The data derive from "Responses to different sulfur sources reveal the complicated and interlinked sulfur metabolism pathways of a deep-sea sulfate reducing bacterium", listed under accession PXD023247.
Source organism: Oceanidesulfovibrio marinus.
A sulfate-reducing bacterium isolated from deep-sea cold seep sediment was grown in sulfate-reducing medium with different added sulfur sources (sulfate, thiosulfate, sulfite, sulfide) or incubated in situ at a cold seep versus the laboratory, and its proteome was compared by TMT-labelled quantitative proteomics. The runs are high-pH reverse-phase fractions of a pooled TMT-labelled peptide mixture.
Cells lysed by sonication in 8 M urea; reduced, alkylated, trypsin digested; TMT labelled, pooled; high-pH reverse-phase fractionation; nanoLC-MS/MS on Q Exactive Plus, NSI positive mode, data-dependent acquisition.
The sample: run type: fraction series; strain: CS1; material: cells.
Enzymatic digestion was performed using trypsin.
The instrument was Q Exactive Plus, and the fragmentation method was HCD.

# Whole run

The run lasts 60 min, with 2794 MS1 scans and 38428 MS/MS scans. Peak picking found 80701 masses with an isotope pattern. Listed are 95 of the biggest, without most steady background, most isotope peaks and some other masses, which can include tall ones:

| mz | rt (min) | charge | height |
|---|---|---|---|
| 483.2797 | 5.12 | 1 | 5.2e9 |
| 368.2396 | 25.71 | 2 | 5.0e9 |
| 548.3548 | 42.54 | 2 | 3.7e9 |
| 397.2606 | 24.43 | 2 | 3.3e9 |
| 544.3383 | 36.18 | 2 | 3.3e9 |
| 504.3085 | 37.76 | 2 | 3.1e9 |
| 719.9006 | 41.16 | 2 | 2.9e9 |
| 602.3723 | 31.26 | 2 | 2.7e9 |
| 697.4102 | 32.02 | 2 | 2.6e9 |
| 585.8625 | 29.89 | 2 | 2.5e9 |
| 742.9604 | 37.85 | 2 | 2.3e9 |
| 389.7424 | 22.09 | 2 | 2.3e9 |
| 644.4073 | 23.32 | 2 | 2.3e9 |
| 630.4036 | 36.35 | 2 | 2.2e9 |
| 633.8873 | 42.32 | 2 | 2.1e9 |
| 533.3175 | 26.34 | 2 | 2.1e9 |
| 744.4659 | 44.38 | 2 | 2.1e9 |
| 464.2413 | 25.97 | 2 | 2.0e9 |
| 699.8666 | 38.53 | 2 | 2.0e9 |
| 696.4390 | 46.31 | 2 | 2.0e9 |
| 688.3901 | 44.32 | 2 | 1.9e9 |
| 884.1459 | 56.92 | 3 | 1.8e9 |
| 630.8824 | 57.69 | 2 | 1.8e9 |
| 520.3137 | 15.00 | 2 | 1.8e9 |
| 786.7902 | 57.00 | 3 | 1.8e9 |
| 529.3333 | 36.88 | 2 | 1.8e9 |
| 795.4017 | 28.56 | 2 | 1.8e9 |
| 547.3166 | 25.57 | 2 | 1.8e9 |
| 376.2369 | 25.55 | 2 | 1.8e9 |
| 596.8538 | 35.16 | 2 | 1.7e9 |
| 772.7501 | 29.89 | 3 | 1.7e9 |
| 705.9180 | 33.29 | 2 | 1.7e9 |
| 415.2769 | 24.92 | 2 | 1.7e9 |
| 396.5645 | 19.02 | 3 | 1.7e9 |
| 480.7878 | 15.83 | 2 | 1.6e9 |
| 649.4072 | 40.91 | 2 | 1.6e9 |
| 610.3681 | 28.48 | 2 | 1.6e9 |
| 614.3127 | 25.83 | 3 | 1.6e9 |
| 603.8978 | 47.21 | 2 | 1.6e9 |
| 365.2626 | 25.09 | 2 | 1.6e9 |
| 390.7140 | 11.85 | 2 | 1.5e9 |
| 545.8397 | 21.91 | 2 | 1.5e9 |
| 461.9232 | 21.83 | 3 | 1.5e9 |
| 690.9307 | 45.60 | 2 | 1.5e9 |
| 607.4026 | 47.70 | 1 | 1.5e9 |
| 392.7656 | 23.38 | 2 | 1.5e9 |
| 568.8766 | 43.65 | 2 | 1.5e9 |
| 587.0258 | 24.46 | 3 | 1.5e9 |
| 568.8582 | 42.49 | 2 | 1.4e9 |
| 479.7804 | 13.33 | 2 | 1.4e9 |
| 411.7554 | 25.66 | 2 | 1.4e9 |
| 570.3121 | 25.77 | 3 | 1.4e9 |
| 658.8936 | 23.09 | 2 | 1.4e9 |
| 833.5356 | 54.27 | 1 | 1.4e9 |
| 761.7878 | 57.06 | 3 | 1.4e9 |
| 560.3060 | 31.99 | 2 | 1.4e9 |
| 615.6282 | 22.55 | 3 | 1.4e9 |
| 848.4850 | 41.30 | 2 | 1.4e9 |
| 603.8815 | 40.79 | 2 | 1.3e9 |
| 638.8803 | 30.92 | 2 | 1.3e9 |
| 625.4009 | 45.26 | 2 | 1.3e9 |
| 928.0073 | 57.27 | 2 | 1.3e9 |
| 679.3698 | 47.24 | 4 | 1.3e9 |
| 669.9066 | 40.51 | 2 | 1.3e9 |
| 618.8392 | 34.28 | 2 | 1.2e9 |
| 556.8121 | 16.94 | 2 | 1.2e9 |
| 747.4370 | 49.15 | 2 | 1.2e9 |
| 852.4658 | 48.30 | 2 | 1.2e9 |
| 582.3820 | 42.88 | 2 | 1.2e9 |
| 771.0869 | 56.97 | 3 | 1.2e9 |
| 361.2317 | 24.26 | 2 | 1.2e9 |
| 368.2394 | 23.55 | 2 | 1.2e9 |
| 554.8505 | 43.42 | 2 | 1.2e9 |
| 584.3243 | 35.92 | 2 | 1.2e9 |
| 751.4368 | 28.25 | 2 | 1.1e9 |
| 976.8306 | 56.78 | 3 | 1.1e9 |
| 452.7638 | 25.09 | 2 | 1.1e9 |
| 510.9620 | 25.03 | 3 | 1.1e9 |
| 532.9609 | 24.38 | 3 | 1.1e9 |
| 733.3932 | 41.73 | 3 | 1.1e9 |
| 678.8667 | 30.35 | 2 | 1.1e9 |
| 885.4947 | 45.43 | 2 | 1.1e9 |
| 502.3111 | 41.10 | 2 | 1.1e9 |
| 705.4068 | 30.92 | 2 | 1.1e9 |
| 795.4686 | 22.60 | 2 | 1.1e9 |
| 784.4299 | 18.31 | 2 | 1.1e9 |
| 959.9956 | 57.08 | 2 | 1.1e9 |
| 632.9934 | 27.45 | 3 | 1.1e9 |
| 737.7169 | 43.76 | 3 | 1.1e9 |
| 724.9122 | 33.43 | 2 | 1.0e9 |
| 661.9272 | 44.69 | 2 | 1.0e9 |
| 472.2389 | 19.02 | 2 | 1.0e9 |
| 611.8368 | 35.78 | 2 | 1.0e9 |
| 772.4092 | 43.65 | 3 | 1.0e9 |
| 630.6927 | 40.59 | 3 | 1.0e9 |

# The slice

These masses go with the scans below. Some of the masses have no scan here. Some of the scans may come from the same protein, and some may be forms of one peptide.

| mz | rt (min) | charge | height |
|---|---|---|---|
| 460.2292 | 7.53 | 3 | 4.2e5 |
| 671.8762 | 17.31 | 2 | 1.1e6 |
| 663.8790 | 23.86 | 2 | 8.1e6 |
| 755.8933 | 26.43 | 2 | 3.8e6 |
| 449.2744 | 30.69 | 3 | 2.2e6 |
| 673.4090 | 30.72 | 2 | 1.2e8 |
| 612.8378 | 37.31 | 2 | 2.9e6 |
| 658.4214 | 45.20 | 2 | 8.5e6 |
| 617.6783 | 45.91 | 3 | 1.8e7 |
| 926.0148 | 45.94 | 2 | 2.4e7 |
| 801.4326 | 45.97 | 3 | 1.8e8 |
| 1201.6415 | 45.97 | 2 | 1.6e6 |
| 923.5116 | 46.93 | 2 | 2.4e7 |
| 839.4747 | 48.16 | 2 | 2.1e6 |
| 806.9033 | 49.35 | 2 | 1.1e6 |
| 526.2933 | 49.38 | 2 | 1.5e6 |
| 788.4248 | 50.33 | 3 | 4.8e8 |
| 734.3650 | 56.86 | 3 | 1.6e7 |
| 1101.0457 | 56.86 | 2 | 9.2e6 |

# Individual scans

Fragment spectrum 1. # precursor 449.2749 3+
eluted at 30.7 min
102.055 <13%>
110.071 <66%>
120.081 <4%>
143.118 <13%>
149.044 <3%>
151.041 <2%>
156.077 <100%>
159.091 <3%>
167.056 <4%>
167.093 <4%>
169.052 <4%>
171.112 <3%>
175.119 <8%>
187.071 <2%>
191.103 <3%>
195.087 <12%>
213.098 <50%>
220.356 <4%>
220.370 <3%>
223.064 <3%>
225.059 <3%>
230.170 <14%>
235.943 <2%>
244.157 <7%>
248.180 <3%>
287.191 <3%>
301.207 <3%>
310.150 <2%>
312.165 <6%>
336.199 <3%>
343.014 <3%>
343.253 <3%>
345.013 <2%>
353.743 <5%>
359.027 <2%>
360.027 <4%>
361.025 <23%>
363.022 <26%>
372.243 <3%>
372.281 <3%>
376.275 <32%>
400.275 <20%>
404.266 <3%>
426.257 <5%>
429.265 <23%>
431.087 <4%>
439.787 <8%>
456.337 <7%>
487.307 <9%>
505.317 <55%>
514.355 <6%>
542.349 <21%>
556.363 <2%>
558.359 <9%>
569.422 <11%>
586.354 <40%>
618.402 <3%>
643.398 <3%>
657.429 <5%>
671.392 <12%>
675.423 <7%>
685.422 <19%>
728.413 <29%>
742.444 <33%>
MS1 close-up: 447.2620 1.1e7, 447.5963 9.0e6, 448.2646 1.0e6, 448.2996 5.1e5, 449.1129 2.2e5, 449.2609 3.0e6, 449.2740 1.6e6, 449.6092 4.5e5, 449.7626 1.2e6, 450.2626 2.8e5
Match: [TMT6plex]-QALEGLEK[TMT6plex], 98%
Identified fragments: 102.055 = imm. E, 230.170 = intact tag, 244.157 = y2-H2O 2+, 376.275 = y1, 429.265 = b2, 487.307 = y2-H2O, 505.317 = y2, 514.355 = a3, 542.349 = b3, 618.402 = y3, 643.398 = a4, 671.392 = b4, 675.423 = y4, 728.413 = b5

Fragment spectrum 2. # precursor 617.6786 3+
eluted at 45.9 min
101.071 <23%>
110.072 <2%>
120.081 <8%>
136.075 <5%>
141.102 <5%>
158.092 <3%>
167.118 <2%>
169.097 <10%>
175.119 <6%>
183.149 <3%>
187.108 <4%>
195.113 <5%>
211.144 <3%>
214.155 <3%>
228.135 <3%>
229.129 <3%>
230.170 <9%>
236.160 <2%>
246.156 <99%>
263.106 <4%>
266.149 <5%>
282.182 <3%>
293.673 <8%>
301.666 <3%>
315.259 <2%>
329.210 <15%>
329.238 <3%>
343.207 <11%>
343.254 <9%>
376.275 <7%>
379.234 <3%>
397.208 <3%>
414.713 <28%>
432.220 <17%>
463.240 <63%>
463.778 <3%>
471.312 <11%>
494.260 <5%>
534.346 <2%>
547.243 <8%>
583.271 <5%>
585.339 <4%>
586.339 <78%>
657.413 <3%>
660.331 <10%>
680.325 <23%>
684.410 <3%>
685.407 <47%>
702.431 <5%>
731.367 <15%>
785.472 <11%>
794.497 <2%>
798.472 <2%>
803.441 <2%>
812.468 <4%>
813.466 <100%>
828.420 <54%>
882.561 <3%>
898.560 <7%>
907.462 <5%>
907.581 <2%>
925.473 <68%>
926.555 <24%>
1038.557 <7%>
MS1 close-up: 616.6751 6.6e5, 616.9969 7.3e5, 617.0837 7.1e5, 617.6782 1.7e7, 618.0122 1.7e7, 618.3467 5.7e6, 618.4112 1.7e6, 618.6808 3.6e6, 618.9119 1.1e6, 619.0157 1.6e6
Match: [TMT6plex]-LQDVQLPPALDADAR, 99%
Identified fragments: 101.071 = imm. Q, 141.102 = internal PA-CO, 158.092 = y1-NH3, 167.118 = internal PP-CO, 169.097 = internal PA, 175.119 = y1, 183.149 = internal LP-CO, 195.113 = internal PP, 211.144 = internal LP, 228.135 = internal VQ, 229.129 = y2-NH3, 230.170 = intact tag, 246.156 = y2, 266.149 = internal PPA, 282.182 = internal PAL, 315.259 = a1, 343.254 = b1, 379.234 = internal LPPA, 397.208 = internal PALD, 414.713 = y8 2+, 432.220 = y4, 463.240 = y9 2+, 471.312 = b2, 494.260 = internal PPALD, 547.243 = y5, 583.271 = internal PALDAD, 586.339 = b3, 657.413 = a4, 660.331 = y6, 685.407 = b4, 731.367 = y7, 785.472 = a5, 813.466 = b5, 828.420 = y8, 898.560 = a6, 907.462 = y9-H2O, 925.473 = y9, 926.555 = b6, 1038.557 = y10

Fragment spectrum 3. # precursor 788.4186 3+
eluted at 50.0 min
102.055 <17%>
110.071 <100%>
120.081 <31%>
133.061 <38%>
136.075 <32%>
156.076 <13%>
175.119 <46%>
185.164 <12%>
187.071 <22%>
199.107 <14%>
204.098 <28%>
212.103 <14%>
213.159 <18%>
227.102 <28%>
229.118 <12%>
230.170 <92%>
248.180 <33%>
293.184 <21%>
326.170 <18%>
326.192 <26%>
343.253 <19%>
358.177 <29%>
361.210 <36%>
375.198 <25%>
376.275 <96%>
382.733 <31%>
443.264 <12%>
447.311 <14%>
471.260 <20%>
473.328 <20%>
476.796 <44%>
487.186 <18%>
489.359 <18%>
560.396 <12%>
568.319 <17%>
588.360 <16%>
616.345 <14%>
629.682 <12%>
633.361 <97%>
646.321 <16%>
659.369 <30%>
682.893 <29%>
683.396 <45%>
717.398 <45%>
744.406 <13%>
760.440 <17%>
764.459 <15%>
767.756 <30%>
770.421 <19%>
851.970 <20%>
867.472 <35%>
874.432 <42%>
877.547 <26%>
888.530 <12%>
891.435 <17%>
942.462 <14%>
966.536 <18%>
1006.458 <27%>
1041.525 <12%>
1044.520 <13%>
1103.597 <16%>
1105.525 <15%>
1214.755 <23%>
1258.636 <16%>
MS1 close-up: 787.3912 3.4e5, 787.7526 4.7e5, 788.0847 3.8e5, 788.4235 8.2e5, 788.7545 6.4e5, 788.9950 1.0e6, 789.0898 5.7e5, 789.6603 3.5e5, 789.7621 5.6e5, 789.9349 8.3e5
Match: [TMT6plex]-NHVAILPLDDLSNAASEAVAN, 80%
Identified fragments: 102.055 = imm. E, 110.071 = imm. H, 133.061 = y1, 187.071 = y2-NH3, 204.098 = y2, 230.170 = intact tag, 326.170 = internal PLD, 326.192 = b4 2+, 382.733 = b5 2+, 633.361 = b4-H2O, 659.369 = b10 2+, 764.459 = b5, 851.970 = b14 2+, 877.547 = b6

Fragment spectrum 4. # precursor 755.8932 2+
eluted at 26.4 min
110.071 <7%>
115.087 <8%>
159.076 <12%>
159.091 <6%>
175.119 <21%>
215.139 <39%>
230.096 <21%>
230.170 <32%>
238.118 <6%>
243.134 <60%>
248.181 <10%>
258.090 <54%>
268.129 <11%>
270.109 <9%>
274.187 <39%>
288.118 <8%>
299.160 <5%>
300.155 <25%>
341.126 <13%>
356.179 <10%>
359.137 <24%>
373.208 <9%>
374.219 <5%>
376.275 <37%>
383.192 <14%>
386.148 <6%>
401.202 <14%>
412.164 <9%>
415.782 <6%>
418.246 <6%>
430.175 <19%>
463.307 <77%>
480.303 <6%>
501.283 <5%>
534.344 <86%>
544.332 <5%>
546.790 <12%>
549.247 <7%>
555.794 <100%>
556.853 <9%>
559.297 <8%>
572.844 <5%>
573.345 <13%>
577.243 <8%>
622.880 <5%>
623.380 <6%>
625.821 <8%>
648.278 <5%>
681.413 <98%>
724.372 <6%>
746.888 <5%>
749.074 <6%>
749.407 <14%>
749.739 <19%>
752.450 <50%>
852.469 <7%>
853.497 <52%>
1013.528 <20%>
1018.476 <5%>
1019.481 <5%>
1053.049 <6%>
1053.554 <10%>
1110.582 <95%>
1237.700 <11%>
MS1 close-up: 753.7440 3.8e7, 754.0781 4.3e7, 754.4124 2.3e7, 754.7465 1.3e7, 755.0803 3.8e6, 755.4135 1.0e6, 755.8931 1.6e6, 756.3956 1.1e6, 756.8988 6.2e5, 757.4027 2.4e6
Match: LEGTPC[Carbamidomethyl]TAFASK[TMT6plex], 99%
Identified fragments: 159.076 = internal GT, 215.139 = a2, 230.096 = internal PC[Carbamidomethyl]-CO, 230.170 = intact tag, 243.134 = b2, 258.090 = internal PC[Carbamidomethyl], 270.109 = internal EGT-H2O, 288.118 = internal EGT, 300.155 = b3, 341.126 = internal TPC[Carbamidomethyl]-H2O, 359.137 = internal TPC[Carbamidomethyl], 373.208 = a4, 376.275 = y1, 383.192 = b4-H2O, 401.202 = b4, 418.246 = y6-H2O 2+, 430.175 = internal PC[Carbamidomethyl]TA, 463.307 = y2, 534.344 = y3, 546.790 = y8-H2O 2+, 555.794 = y8 2+, 577.243 = internal PC[Carbamidomethyl]TAF, 625.821 = y10-H2O 2+, 648.278 = internal PC[Carbamidomethyl]TAFA, 681.413 = y4, 746.888 = prec-H2O 2+, 752.450 = y5, 853.497 = y6, 1013.528 = y7, 1110.582 = y8

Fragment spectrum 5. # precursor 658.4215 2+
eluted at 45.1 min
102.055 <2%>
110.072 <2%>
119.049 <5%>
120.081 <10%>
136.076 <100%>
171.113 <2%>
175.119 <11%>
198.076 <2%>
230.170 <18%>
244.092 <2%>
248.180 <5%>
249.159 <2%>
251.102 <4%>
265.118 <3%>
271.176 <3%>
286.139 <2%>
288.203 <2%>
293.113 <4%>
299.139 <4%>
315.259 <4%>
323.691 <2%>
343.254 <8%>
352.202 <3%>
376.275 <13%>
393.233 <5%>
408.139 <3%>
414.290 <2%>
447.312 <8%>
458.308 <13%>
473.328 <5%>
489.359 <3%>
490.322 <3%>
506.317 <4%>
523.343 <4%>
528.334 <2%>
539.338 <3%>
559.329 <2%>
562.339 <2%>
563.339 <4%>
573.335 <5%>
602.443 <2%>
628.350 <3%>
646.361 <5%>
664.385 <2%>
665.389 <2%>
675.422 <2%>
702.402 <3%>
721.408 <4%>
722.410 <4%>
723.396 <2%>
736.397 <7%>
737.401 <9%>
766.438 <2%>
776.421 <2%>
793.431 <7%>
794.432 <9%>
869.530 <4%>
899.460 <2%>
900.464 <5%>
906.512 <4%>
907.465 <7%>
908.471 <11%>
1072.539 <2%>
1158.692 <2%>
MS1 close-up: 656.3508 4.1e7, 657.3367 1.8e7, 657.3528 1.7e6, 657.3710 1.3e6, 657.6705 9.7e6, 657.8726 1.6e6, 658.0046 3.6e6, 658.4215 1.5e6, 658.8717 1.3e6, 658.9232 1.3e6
Match: [TMT6plex]-LANILDAK[TMT6plex], 90%
Identified fragments: 230.170 = intact tag, 315.259 = a1, 343.254 = b1, 376.275 = y1, 414.290 = b2, 447.312 = y2, 528.334 = b3, 562.339 = y3, 675.422 = y4, 869.530 = b6

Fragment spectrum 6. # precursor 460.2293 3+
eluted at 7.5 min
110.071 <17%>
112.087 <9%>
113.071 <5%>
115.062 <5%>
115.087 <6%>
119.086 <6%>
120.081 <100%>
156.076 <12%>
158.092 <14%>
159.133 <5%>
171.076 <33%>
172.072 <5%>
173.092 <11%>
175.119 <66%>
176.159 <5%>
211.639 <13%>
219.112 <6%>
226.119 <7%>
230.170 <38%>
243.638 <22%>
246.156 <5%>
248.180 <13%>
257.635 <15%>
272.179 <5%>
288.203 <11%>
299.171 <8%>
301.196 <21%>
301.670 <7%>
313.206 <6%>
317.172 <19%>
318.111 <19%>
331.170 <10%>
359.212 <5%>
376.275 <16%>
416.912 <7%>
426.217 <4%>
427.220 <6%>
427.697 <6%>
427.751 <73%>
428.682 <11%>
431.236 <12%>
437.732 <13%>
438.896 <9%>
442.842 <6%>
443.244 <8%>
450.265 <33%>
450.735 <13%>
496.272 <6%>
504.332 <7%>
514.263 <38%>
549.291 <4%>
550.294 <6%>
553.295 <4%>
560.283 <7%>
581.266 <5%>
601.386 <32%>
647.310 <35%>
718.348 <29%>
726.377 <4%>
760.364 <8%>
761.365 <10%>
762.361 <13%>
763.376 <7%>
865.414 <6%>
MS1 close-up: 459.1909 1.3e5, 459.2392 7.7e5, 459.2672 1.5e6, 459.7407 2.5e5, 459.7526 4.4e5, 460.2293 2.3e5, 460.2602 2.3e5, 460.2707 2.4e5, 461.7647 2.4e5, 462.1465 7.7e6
Match: [TMT6plex]-M[Oxidation]HFASEQQR, 98%
Identified fragments: 110.071 = imm. H, 112.087 = imm. R-NH3, 120.081 = imm. F, 158.092 = y1-NH3, 175.119 = y1, 230.170 = intact tag, 257.635 = b2 2+, 331.170 = b3 2+, 431.236 = y3, 438.896 = prec-CH4SO 3+, 450.265 = b2-CH4SO, 514.263 = b2, 560.283 = y4, 647.310 = y5, 718.348 = y6, 865.414 = y7

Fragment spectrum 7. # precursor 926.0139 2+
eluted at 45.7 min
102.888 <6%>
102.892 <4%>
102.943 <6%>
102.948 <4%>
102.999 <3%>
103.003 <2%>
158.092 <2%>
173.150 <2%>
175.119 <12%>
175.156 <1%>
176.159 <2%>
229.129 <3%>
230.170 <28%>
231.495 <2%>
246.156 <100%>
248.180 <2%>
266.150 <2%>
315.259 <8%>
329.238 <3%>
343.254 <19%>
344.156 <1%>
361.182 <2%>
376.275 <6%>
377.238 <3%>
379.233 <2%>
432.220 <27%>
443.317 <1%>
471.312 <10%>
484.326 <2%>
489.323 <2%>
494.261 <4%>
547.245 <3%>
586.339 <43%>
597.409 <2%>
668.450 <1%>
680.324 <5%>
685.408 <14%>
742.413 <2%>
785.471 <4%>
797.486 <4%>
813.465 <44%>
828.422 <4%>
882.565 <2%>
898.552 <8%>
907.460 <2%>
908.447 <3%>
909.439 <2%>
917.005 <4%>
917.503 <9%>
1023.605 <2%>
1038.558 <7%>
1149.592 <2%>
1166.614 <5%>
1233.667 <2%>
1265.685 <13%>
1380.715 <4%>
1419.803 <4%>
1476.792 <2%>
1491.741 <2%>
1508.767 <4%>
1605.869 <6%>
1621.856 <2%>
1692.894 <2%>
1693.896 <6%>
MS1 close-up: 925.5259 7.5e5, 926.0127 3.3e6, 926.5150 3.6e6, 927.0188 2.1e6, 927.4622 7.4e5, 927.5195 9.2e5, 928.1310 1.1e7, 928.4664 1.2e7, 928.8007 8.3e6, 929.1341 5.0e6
Same neutral mass as scan 2, in a different charge state and at about the same time. The peaks in common include scan 2's b4, b5, y1, y2, y4, y5, y8 and y10.
Match: [TMT6plex]-LQDVQLPPALDADAR, 99%
Identified fragments: 158.092 = y1-NH3, 175.119 = y1, 229.129 = y2-NH3, 230.170 = intact tag, 246.156 = y2, 266.150 = internal PPA, 315.259 = a1, 343.254 = b1, 344.156 = y3-NH3, 361.182 = y3, 379.233 = internal LPPA, 432.220 = y4, 443.317 = a2, 471.312 = b2, 494.261 = internal PPALD, 547.245 = y5, 586.339 = b3, 685.408 = b4, 785.471 = a5, 813.465 = b5, 828.422 = y8, 907.460 = y9-H2O, 908.447 = y9-NH3, 917.005 = prec-H2O 2+, 917.503 = prec-NH3 2+, 1023.605 = b7, 1038.558 = y10, 1149.592 = y11-NH3, 1166.614 = y11, 1265.685 = y12, 1380.715 = y13, 1419.803 = b11, 1491.741 = y14-NH3, 1508.767 = y14, 1605.869 = b13

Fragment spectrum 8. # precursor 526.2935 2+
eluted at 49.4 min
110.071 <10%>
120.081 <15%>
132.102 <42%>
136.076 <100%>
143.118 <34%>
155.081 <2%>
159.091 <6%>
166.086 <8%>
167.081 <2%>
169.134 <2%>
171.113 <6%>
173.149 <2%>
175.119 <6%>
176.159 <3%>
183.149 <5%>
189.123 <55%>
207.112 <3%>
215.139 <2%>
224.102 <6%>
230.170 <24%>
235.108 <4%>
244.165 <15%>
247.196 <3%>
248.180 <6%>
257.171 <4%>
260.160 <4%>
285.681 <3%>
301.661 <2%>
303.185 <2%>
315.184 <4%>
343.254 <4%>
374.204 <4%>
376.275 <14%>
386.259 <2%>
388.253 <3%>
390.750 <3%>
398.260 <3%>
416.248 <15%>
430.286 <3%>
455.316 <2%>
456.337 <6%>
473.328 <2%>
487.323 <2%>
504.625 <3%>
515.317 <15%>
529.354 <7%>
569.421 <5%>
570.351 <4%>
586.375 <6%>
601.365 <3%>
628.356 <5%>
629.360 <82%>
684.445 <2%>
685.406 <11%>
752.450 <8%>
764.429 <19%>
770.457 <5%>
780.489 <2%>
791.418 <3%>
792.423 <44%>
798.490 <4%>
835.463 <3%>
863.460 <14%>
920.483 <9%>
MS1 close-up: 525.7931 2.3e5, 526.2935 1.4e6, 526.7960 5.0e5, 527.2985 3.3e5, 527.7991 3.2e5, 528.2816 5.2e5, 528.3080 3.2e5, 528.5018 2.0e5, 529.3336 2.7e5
Match: [TMT6plex]-WVNYAGL, 98%
Identified fragments: 132.102 = y1, 136.076 = imm. Y, 159.091 = imm. W, 171.113 = y2-H2O, 189.123 = y2, 207.112 = internal YA-CO, 230.170 = intact tag, 235.108 = internal YA, 260.160 = y3, 388.253 = a1, 416.248 = b1, 487.323 = a2, 515.317 = b2, 601.365 = a3, 629.360 = b3, 764.429 = a4, 792.423 = b4, 835.463 = a5, 863.460 = b5, 920.483 = b6

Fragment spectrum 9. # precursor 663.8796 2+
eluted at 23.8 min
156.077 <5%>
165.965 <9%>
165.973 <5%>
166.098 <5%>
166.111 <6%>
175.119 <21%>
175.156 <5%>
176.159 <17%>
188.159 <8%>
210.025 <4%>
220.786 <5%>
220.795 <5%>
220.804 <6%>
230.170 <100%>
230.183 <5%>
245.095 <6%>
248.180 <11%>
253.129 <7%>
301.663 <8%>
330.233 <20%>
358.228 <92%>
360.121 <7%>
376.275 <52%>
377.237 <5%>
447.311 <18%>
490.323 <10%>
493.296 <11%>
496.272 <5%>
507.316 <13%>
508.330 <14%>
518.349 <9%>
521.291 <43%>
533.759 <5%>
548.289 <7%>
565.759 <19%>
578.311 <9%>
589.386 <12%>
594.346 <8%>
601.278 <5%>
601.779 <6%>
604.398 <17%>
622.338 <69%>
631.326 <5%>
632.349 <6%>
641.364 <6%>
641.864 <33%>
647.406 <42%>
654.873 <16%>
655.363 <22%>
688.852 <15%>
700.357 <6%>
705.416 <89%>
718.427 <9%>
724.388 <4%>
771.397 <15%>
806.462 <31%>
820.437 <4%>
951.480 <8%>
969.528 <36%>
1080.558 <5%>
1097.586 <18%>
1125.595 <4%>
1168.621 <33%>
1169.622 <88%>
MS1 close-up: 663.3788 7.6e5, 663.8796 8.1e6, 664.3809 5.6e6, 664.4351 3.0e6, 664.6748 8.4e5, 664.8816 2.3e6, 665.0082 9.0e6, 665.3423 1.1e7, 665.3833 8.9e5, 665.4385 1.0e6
Match: [TMT6plex]-QYTPTMK[TMT6plex], 98%
Identified fragments: 230.170 = intact tag, 330.233 = a1, 358.228 = b1, 376.275 = y1, 493.296 = a2, 507.316 = y2, 521.291 = b2, 594.346 = a3, 622.338 = b3, 654.873 = prec-H2O 2+, 655.363 = prec-NH3 2+, 705.416 = y4, 806.462 = y5, 820.437 = b5, 951.480 = b6, 969.528 = y6

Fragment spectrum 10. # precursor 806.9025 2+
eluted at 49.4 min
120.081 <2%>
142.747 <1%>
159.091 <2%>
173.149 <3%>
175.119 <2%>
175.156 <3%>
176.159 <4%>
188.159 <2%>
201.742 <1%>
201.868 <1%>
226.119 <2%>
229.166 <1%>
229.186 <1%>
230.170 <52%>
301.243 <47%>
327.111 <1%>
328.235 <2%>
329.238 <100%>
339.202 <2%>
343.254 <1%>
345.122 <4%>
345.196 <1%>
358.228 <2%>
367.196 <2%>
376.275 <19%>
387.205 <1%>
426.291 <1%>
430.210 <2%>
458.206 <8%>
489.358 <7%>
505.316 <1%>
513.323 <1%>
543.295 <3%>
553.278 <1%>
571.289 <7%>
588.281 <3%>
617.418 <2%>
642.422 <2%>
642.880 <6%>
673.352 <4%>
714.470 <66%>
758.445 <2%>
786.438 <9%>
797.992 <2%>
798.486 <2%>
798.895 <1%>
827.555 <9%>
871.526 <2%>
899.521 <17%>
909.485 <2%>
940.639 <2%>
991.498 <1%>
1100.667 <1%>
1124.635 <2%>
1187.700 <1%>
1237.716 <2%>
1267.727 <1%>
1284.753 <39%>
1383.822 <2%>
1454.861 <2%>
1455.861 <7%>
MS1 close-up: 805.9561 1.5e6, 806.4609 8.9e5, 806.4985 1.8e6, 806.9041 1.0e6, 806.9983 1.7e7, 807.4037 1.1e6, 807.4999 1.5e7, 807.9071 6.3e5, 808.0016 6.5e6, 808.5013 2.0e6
Match: [TMT6plex]-DQEFLEFWNR, 90%
Identified fragments: 120.081 = imm. F, 159.091 = imm. W, 175.119 = y1, 230.170 = intact tag, 345.196 = b1, 458.206 = y3-NH3, 991.498 = b6
Probable co-eluting peptide: [TMT6plex]-VPSC[Carbamidomethyl]LLPQLK[TMT6plex], charge 2, m/z 807.00; its peaks: 376.275 = y1, 426.291 = b2, 489.358 = y2, 513.323 = b3, 617.418 = y3, 673.352 = b4, 714.470 = y4, 786.438 = b5, 827.555 = y5, 899.521 = b6, 940.639 = y6, 1100.667 = y7, 1124.635 = b8, 1187.700 = y8, 1237.716 = b9, 1284.753 = y9

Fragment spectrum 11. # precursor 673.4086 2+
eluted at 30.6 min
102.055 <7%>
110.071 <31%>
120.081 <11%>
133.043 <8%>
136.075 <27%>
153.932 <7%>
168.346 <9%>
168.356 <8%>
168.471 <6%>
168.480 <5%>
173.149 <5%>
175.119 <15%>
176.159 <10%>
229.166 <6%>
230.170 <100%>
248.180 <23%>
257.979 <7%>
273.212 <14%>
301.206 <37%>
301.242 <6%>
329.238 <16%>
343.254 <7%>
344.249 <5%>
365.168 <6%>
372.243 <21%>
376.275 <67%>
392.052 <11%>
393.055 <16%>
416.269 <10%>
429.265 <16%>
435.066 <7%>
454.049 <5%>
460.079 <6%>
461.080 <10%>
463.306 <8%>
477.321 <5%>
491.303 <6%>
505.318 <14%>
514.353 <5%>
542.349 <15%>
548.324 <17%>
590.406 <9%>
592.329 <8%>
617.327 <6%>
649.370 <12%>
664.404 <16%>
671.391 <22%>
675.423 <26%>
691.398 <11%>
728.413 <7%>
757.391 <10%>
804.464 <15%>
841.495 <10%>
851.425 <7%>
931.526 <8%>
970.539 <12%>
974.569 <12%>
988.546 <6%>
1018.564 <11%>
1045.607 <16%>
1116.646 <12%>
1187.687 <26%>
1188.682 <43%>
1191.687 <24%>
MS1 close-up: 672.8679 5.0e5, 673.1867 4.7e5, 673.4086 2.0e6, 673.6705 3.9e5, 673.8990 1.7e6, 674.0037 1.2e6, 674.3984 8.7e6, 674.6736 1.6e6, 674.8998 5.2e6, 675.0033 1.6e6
Same neutral mass as scan 1, at another charge and at about the same time. The peaks in common include that scan's b2, b3, b4, b5, y1, y2 and y4.
Match: [TMT6plex]-QALEGLEK[TMT6plex], 85%; [TMT6plex]-AQLEGLEK[TMT6plex], 15%
These differ by one swap of neighbours.
Identified fragments for the first candidate: 102.055 = imm. E, 230.170 = intact tag, 376.275 = y1, 429.265 = b2, 505.318 = y2, 514.353 = a3, 542.349 = b3, 664.404 = prec-H2O 2+, 671.391 = b4, 675.423 = y4, 728.413 = b5, 804.464 = y5, 841.495 = b6, 970.539 = b7
Probable co-eluting peptide: [TMT6plex]-VSPEDLTK[TMT6plex], charge 2, m/z 673.90; its peaks: 416.269 = b2, 477.321 = y2, 590.406 = y3, 757.391 = b5, 931.526 = y6, 1018.564 = y7

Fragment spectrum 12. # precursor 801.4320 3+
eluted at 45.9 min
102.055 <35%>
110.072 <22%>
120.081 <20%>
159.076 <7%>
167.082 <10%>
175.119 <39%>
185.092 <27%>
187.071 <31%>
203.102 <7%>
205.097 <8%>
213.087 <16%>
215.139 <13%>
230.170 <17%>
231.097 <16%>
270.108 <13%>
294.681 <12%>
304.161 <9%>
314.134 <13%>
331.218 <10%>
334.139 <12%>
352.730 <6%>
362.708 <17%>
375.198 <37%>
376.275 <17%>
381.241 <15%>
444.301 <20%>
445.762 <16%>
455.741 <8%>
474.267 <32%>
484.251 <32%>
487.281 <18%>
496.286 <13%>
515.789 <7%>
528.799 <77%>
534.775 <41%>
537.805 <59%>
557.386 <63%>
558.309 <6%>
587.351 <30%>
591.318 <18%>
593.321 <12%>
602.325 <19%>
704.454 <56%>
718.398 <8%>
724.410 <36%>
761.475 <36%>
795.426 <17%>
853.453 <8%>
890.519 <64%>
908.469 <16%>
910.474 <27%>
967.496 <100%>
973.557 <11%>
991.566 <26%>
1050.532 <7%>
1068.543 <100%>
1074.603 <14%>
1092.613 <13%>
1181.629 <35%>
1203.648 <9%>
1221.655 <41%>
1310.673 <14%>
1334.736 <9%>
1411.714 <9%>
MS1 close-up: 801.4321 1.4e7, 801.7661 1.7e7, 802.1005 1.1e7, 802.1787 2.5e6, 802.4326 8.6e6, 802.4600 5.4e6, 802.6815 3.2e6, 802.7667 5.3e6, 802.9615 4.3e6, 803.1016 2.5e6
Match: [TMT6plex]-TLLFGETTELTGGEHLVAER, 99%
Identified fragments: 102.055 = imm. E, 110.072 = imm. H, 120.081 = imm. F, 159.076 = internal TG, 175.119 = y1, 185.092 = internal TT-H2O, 187.071 = internal GE, 203.102 = internal TT, 205.097 = internal FG, 213.087 = internal ET-H2O, 215.139 = internal LT, 230.170 = intact tag, 231.097 = internal ET, 304.161 = y2, 331.218 = b1, 334.139 = internal FGE, 362.708 = y6 2+, 375.198 = y3, 444.301 = b2, 455.741 = y8 2+, 474.267 = y4, 484.251 = y9 2+, 534.775 = y10 2+, 557.386 = b3, 587.351 = y5, 591.318 = y11 2+, 704.454 = b4, 724.410 = y6, 761.475 = b5, 795.426 = prec-H2O 3+, 853.453 = y7, 890.519 = b6, 908.469 = b15 2+, 910.474 = y8, 967.496 = y9, 973.557 = b7-H2O, 991.566 = b7, 1050.532 = y10-H2O, 1068.543 = y10, 1074.603 = b8-H2O, 1092.613 = b8, 1181.629 = y11, 1203.648 = b9-H2O, 1221.655 = b9, 1310.673 = y12, 1334.736 = b10, 1411.714 = y13

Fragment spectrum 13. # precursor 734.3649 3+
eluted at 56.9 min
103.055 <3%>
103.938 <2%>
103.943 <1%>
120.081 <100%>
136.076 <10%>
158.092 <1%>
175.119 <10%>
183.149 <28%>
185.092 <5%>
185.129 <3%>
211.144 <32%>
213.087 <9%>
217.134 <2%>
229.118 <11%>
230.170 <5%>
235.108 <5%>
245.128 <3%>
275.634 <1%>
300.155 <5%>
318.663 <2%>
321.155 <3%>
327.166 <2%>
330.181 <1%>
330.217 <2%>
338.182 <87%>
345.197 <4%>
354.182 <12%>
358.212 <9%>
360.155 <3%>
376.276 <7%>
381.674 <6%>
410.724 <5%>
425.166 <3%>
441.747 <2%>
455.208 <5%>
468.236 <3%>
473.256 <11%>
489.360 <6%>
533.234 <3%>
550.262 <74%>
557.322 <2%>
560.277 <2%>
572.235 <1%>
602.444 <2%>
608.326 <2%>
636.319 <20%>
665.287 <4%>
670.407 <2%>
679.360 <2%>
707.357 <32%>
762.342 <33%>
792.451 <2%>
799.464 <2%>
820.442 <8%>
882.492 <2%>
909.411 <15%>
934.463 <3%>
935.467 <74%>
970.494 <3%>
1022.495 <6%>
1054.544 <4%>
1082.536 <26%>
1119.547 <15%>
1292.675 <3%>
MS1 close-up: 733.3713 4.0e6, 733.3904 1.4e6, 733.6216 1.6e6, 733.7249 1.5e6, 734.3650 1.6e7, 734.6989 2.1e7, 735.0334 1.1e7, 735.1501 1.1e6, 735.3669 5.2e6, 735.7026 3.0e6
Match: [TMT6plex]-DQYALDFPLFPDPDYR, 99%
Identified fragments: 120.081 = imm. F, 136.076 = imm. Y, 158.092 = y1-NH3, 175.119 = y1, 183.149 = internal PL-CO, 185.092 = internal PD-CO, 185.129 = internal AL, 211.144 = internal PL, 213.087 = internal PD, 217.134 = internal FP-CO, 229.118 = internal LD, 230.170 = intact tag, 235.108 = internal YA, 245.128 = internal FP, 275.634 = y4 2+, 300.155 = internal ALD, 321.155 = y2-NH3, 338.182 = y2, 345.197 = b1, 358.212 = internal FPL, 360.155 = internal DFP, 381.674 = y6 2+, 425.166 = internal PDPD, 455.208 = y7 2+, 473.256 = b2, 533.234 = y4-NH3, 550.262 = y4, 560.277 = y9 2+, 608.326 = a3, 636.319 = b3, 665.287 = y5, 679.360 = a4, 707.357 = b4, 762.342 = y6, 792.451 = a5, 820.442 = b5, 909.411 = y7, 935.467 = b6, 1022.495 = y8, 1054.544 = a7, 1082.536 = b7, 1119.547 = y9, 1292.675 = b9

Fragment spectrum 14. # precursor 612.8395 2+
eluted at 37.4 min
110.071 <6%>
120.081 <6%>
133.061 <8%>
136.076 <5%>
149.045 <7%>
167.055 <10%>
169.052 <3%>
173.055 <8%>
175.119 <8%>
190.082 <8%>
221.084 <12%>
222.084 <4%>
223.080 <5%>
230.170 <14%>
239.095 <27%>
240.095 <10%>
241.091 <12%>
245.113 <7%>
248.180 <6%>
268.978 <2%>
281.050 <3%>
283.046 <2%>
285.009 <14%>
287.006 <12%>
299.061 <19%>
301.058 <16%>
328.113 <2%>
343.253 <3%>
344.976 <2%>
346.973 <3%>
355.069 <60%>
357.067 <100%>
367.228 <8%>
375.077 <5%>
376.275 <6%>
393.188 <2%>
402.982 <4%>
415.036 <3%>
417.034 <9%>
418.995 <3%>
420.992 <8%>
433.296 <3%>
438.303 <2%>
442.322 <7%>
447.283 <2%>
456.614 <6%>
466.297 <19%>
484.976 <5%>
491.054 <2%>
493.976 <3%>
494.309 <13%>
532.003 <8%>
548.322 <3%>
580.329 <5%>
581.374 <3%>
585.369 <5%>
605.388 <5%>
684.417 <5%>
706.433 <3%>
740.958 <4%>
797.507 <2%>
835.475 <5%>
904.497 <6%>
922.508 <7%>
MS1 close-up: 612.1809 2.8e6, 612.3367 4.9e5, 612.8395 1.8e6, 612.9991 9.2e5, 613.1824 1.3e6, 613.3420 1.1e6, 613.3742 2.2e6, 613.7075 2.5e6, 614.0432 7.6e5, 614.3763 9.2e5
Match: [TMT6plex]-LVYTESIGN, 90%
Identified fragments: 133.061 = y1, 136.076 = imm. Y, 173.055 = y2-NH3, 190.082 = y2, 230.170 = intact tag, 343.253 = b1, 442.322 = b2, 605.388 = b3, 706.433 = b4, 835.475 = b5, 904.497 = b6-H2O, 922.508 = b6

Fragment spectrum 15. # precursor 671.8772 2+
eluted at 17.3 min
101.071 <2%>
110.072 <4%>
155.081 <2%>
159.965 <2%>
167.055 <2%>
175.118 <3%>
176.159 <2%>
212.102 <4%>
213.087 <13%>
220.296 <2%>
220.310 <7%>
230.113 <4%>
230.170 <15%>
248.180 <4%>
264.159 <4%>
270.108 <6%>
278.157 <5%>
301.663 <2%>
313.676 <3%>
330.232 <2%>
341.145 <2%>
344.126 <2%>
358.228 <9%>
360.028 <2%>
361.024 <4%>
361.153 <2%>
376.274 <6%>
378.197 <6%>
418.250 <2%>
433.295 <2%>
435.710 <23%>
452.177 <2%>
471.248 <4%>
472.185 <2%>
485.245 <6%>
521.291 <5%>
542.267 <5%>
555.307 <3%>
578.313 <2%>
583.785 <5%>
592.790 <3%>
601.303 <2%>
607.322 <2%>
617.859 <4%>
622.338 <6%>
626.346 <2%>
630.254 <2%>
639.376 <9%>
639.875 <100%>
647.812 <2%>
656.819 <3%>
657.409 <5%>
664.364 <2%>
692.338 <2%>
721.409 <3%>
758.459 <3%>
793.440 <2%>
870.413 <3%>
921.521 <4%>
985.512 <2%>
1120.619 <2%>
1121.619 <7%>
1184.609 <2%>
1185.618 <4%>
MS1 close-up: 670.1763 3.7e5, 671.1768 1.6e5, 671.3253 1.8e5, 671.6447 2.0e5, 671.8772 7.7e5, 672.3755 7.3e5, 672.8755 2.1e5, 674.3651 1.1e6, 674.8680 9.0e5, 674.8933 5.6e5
Compared with scan 9, the neutral mass is about 16.00 Da heavier. Recurring here: scan 9's b1, b2, b3 and y1. Shifted by that mass: that scan's y4 to 721.409, y6 to 985.512.
Match: [TMT6plex]-QYTPTM[Oxidation]K[TMT6plex], 90%
Identified fragments: 101.071 = imm. Q, 230.170 = intact tag, 330.232 = a1, 358.228 = b1, 376.274 = y1, 521.291 = b2, 622.338 = b3, 639.875 = prec-CH4SO 2+, 657.409 = y4-CH4SO, 721.409 = y4, 758.459 = y5-CH4SO, 921.521 = y6-CH4SO, 985.512 = y6

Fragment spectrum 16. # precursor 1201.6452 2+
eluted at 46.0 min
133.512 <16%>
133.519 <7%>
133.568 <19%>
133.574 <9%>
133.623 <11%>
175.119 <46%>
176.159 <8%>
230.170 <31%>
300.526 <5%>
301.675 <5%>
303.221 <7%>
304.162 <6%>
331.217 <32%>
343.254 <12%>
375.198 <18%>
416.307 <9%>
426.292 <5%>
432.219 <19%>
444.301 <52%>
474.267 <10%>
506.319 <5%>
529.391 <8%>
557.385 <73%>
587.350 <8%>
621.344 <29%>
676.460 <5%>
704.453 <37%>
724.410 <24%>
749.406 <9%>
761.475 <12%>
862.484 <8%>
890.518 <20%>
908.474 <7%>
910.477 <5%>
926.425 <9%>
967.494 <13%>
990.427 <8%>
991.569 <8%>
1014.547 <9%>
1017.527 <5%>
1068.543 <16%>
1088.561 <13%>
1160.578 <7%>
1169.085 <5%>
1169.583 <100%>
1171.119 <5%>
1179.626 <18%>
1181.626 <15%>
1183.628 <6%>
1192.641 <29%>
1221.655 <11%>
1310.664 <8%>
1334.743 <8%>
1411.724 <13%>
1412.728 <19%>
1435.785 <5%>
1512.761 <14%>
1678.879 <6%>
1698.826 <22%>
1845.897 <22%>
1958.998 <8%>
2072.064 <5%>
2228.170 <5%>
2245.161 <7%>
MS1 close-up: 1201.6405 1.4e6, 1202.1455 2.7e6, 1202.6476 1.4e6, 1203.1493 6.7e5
The same neutral mass as scan 12, at another charge and at about the same time. Shared peaks include that scan's y5, y6, y8, y9, y10, y11, y12 and y13.
Match: [TMT6plex]-TLLFGETTELTGGEHLVAER, 99%
Identified fragments: 175.119 = y1, 230.170 = intact tag, 303.221 = a1, 304.162 = y2, 331.217 = b1, 375.198 = y3, 416.307 = a2, 426.292 = b2-H2O, 444.301 = b2, 474.267 = y4, 529.391 = a3, 557.385 = b3, 587.350 = y5, 676.460 = a4, 704.453 = b4, 724.410 = y6, 761.475 = b5, 890.518 = b6, 908.474 = b15 2+, 910.477 = y8, 967.494 = y9, 991.569 = b7, 1014.547 = b17 2+, 1068.543 = y10, 1181.626 = y11, 1192.641 = prec-H2O 2+, 1221.655 = b9, 1310.664 = y12, 1334.743 = b10, 1411.724 = y13, 1412.728 = y13 iso1, 1435.785 = b11, 1512.761 = y14, 1678.879 = b14, 1698.826 = y16, 1845.897 = y17, 2072.064 = y19, 2228.170 = b19

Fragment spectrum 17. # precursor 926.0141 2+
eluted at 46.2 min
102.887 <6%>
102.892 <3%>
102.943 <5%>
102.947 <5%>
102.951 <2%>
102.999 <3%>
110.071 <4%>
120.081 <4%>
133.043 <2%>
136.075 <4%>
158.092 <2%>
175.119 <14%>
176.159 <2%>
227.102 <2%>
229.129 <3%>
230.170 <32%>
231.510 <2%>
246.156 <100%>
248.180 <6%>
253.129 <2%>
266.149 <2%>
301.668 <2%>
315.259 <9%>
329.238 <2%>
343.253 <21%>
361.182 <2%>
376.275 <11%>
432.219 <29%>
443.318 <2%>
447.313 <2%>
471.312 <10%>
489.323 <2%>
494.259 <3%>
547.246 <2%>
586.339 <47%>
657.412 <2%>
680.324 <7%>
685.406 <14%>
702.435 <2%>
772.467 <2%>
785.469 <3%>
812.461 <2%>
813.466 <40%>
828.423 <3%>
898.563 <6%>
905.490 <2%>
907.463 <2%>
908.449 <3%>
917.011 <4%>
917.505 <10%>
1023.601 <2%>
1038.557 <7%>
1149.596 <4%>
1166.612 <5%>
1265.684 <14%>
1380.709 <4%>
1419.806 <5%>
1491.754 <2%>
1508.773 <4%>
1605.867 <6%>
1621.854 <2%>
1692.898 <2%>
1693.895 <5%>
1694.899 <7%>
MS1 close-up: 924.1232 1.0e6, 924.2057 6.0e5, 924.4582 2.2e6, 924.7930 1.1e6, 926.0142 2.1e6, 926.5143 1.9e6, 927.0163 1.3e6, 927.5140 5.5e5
The same neutral mass as scan 2, at another charge and at about the same time. Shared peaks include scan 2's b4, b5, y1, y2, y4, y5, y8 and y10.
Match: [TMT6plex]-LQDVQLPPALDADAR, 99%
Identified fragments: 158.092 = y1-NH3, 175.119 = y1, 229.129 = y2-NH3, 230.170 = intact tag, 246.156 = y2, 266.149 = internal PPA, 315.259 = a1, 343.253 = b1, 361.182 = y3, 432.219 = y4, 443.318 = a2, 471.312 = b2, 494.259 = internal PPALD, 547.246 = y5, 586.339 = b3, 657.412 = a4, 685.406 = b4, 785.469 = a5, 813.466 = b5, 828.423 = y8, 907.463 = y9-H2O, 908.449 = y9-NH3, 917.011 = prec-H2O 2+, 917.505 = prec-NH3 2+, 1023.601 = b7, 1038.557 = y10, 1149.596 = y11-NH3, 1166.612 = y11, 1265.684 = y12, 1380.709 = y13, 1419.806 = b11, 1491.754 = y14-NH3, 1508.773 = y14, 1605.867 = b13

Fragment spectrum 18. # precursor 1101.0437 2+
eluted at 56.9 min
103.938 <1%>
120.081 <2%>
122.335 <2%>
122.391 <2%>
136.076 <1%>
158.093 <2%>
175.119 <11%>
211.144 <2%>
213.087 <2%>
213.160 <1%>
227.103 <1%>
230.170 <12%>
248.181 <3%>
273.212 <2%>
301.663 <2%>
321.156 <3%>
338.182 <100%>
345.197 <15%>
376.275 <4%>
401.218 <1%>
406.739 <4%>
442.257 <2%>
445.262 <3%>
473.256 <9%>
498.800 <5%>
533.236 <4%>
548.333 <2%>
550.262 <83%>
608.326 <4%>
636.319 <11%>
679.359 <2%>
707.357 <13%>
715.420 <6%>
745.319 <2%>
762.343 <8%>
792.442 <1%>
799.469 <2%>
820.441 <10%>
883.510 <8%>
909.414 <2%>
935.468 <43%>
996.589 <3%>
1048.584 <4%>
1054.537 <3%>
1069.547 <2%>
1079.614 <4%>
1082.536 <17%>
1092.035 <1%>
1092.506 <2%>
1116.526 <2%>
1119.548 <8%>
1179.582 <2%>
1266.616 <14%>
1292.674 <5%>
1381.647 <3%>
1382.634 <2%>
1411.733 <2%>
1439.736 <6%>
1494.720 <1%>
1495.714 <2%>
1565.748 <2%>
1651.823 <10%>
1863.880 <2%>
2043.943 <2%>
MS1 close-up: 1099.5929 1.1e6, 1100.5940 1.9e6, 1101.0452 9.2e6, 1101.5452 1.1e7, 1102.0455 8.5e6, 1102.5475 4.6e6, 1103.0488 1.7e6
Same neutral mass as scan 13, in a different charge state and at about the same time. The peaks in common include scan 13's b7, b9, y1, y2, y4, y6, y7 and y9.
Match: [TMT6plex]-DQYALDFPLFPDPDYR, 99%
Identified fragments: 120.081 = imm. F, 136.076 = imm. Y, 158.093 = y1-NH3, 175.119 = y1, 211.144 = internal PL, 213.087 = internal PD, 230.170 = intact tag, 321.156 = y2-NH3, 338.182 = y2, 345.197 = b1, 445.262 = a2, 473.256 = b2, 533.236 = y4-NH3, 550.262 = y4, 608.326 = a3, 636.319 = b3, 679.359 = a4, 707.357 = b4, 745.319 = y6-NH3, 762.343 = y6, 792.442 = a5, 820.441 = b5, 909.414 = y7, 935.468 = b6, 1054.537 = a7, 1082.536 = b7, 1092.035 = prec-H2O 2+, 1119.548 = y9, 1179.582 = b8, 1266.616 = y10, 1292.674 = b9, 1381.647 = y11, 1439.736 = b10, 1494.720 = y12, 1495.714 = y12 iso1, 1651.823 = b12

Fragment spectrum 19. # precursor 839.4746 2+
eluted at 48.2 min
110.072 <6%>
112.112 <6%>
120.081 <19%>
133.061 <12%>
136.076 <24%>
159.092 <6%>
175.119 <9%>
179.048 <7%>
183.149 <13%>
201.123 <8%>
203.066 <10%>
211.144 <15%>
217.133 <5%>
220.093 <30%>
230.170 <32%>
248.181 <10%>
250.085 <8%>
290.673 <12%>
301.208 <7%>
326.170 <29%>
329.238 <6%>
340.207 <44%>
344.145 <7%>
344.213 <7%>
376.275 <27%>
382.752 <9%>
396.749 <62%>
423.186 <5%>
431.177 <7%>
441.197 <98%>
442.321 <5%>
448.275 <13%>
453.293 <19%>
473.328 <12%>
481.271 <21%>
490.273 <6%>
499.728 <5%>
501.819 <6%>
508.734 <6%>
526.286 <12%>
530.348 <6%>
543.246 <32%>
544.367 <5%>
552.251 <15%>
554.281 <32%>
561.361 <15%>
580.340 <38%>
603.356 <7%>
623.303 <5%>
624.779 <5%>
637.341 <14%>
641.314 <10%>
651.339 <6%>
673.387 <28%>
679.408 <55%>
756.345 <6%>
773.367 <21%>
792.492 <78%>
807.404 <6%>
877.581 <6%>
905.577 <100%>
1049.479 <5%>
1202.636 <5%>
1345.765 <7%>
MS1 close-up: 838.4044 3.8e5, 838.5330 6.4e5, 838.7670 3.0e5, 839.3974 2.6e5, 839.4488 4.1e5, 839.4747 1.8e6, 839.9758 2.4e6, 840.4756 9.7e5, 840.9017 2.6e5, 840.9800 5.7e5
Match: [TMT6plex]-NHVVILPLDDLSN, 99%
Identified fragments: 110.072 = imm. H, 133.061 = y1, 203.066 = y2-NH3, 220.093 = y2, 230.170 = intact tag, 326.170 = internal PLD, 344.145 = internal LDD, 344.213 = b1, 431.177 = y4-NH3, 441.197 = internal PLDD, 453.293 = b6 2+, 481.271 = b2, 501.819 = b7 2+, 554.281 = internal PLDDL, 580.340 = b3, 641.314 = internal PLDDLS, 673.387 = b10 2+, 679.408 = b4, 756.345 = y7-NH3, 773.367 = y7, 792.492 = b5, 877.581 = a6, 905.577 = b6, 1345.765 = b10

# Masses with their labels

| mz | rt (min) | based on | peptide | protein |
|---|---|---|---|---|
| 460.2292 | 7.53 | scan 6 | [TMT6plex]-M[Oxidation]HFASEQQR | D-galactarate dehydratase (A0A6P1ZDD1) |
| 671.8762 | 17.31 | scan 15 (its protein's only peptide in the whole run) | [TMT6plex]-QYTPTM[Oxidation]K[TMT6plex] | DUF4405 domain-containing protein (A0ABX6NJ54) (rests on one peptide) |
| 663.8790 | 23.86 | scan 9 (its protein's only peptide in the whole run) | [TMT6plex]-QYTPTMK[TMT6plex] | DUF4405 domain-containing protein (A0ABX6NJ54) (rests on one peptide) |
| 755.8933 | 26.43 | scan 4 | LEGTPC[Carbamidomethyl]TAFASK[TMT6plex] | Aminotransferase class V-fold PLP-dependent enzyme (A0ABX6N9W3) |
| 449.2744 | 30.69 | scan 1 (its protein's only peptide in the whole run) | [TMT6plex]-QALEGLEK[TMT6plex] | Uncharacterized protein (A0A6P1ZCK0) (rests on one peptide) |
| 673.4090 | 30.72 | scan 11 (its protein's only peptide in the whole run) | [TMT6plex]-QALEGLEK[TMT6plex] | Uncharacterized protein (A0A6P1ZCK0) (rests on one peptide) |
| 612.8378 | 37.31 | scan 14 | [TMT6plex]-LVYTESIGN | Aminotransferase class V-fold PLP-dependent enzyme (A0ABX6N9W3) |
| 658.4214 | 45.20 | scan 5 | [TMT6plex]-LANILDAK[TMT6plex] | Aminotransferase class V-fold PLP-dependent enzyme (A0ABX6N9W3) |
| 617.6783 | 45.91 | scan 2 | [TMT6plex]-LQDVQLPPALDADAR | TlpA family protein disulfide reductase (A0A6P1ZEX2) |
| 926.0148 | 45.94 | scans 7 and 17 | [TMT6plex]-LQDVQLPPALDADAR | TlpA family protein disulfide reductase (A0A6P1ZEX2) |
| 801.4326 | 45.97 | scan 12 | [TMT6plex]-TLLFGETTELTGGEHLVAER | D-galactarate dehydratase (A0A6P1ZDD1) |
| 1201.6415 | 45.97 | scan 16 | [TMT6plex]-TLLFGETTELTGGEHLVAER | D-galactarate dehydratase (A0A6P1ZDD1) |
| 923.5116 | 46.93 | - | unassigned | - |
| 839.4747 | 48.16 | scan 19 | [TMT6plex]-NHVVILPLDDLSN | D-galactarate dehydratase (A0A6P1ZDD1) |
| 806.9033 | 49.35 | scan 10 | [TMT6plex]-DQEFLEFWNR | Antibiotic biosynthesis monooxygenase (A0A6P1ZLU6) |
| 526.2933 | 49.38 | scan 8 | [TMT6plex]-WVNYAGL | Aminotransferase class V-fold PLP-dependent enzyme (A0ABX6N9W3) |
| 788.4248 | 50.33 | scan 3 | [TMT6plex]-NHVAILPLDDLSNAASEAVAN (uncertain) | a variant or close relative of D-galactarate dehydratase (A0A6P1ZDD1), if the peptide is right |
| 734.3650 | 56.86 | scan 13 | [TMT6plex]-DQYALDFPLFPDPDYR | TlpA family protein disulfide reductase (A0A6P1ZEX2) |
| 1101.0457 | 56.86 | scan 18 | [TMT6plex]-DQYALDFPLFPDPDYR | TlpA family protein disulfide reductase (A0A6P1ZEX2) |

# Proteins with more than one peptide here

- Scans 2, 7, 13, 17 and 18: 2 peptides of TlpA family protein disulfide reductase (DQK91_14320, A0A6P1ZEX2). These scans cover residues 46-60 and 134-149 of its 200 residues.
- Scans 4, 5, 8 and 14: 4 peptides of Aminotransferase class V-fold PLP-dependent enzyme (E8L03_00025, A0ABX6N9W3). These scans cover residues 149-157, 256-267, 321-327 and 372-379 of its 433 residues.
- Scans 6, 12, 16 and 19: 3 peptides of D-galactarate dehydratase (DQK91_14340, A0A6P1ZDD1). These scans cover residues 19-31, 128-136 and 178-197 of its 386 residues. Scan 3 may belong here too.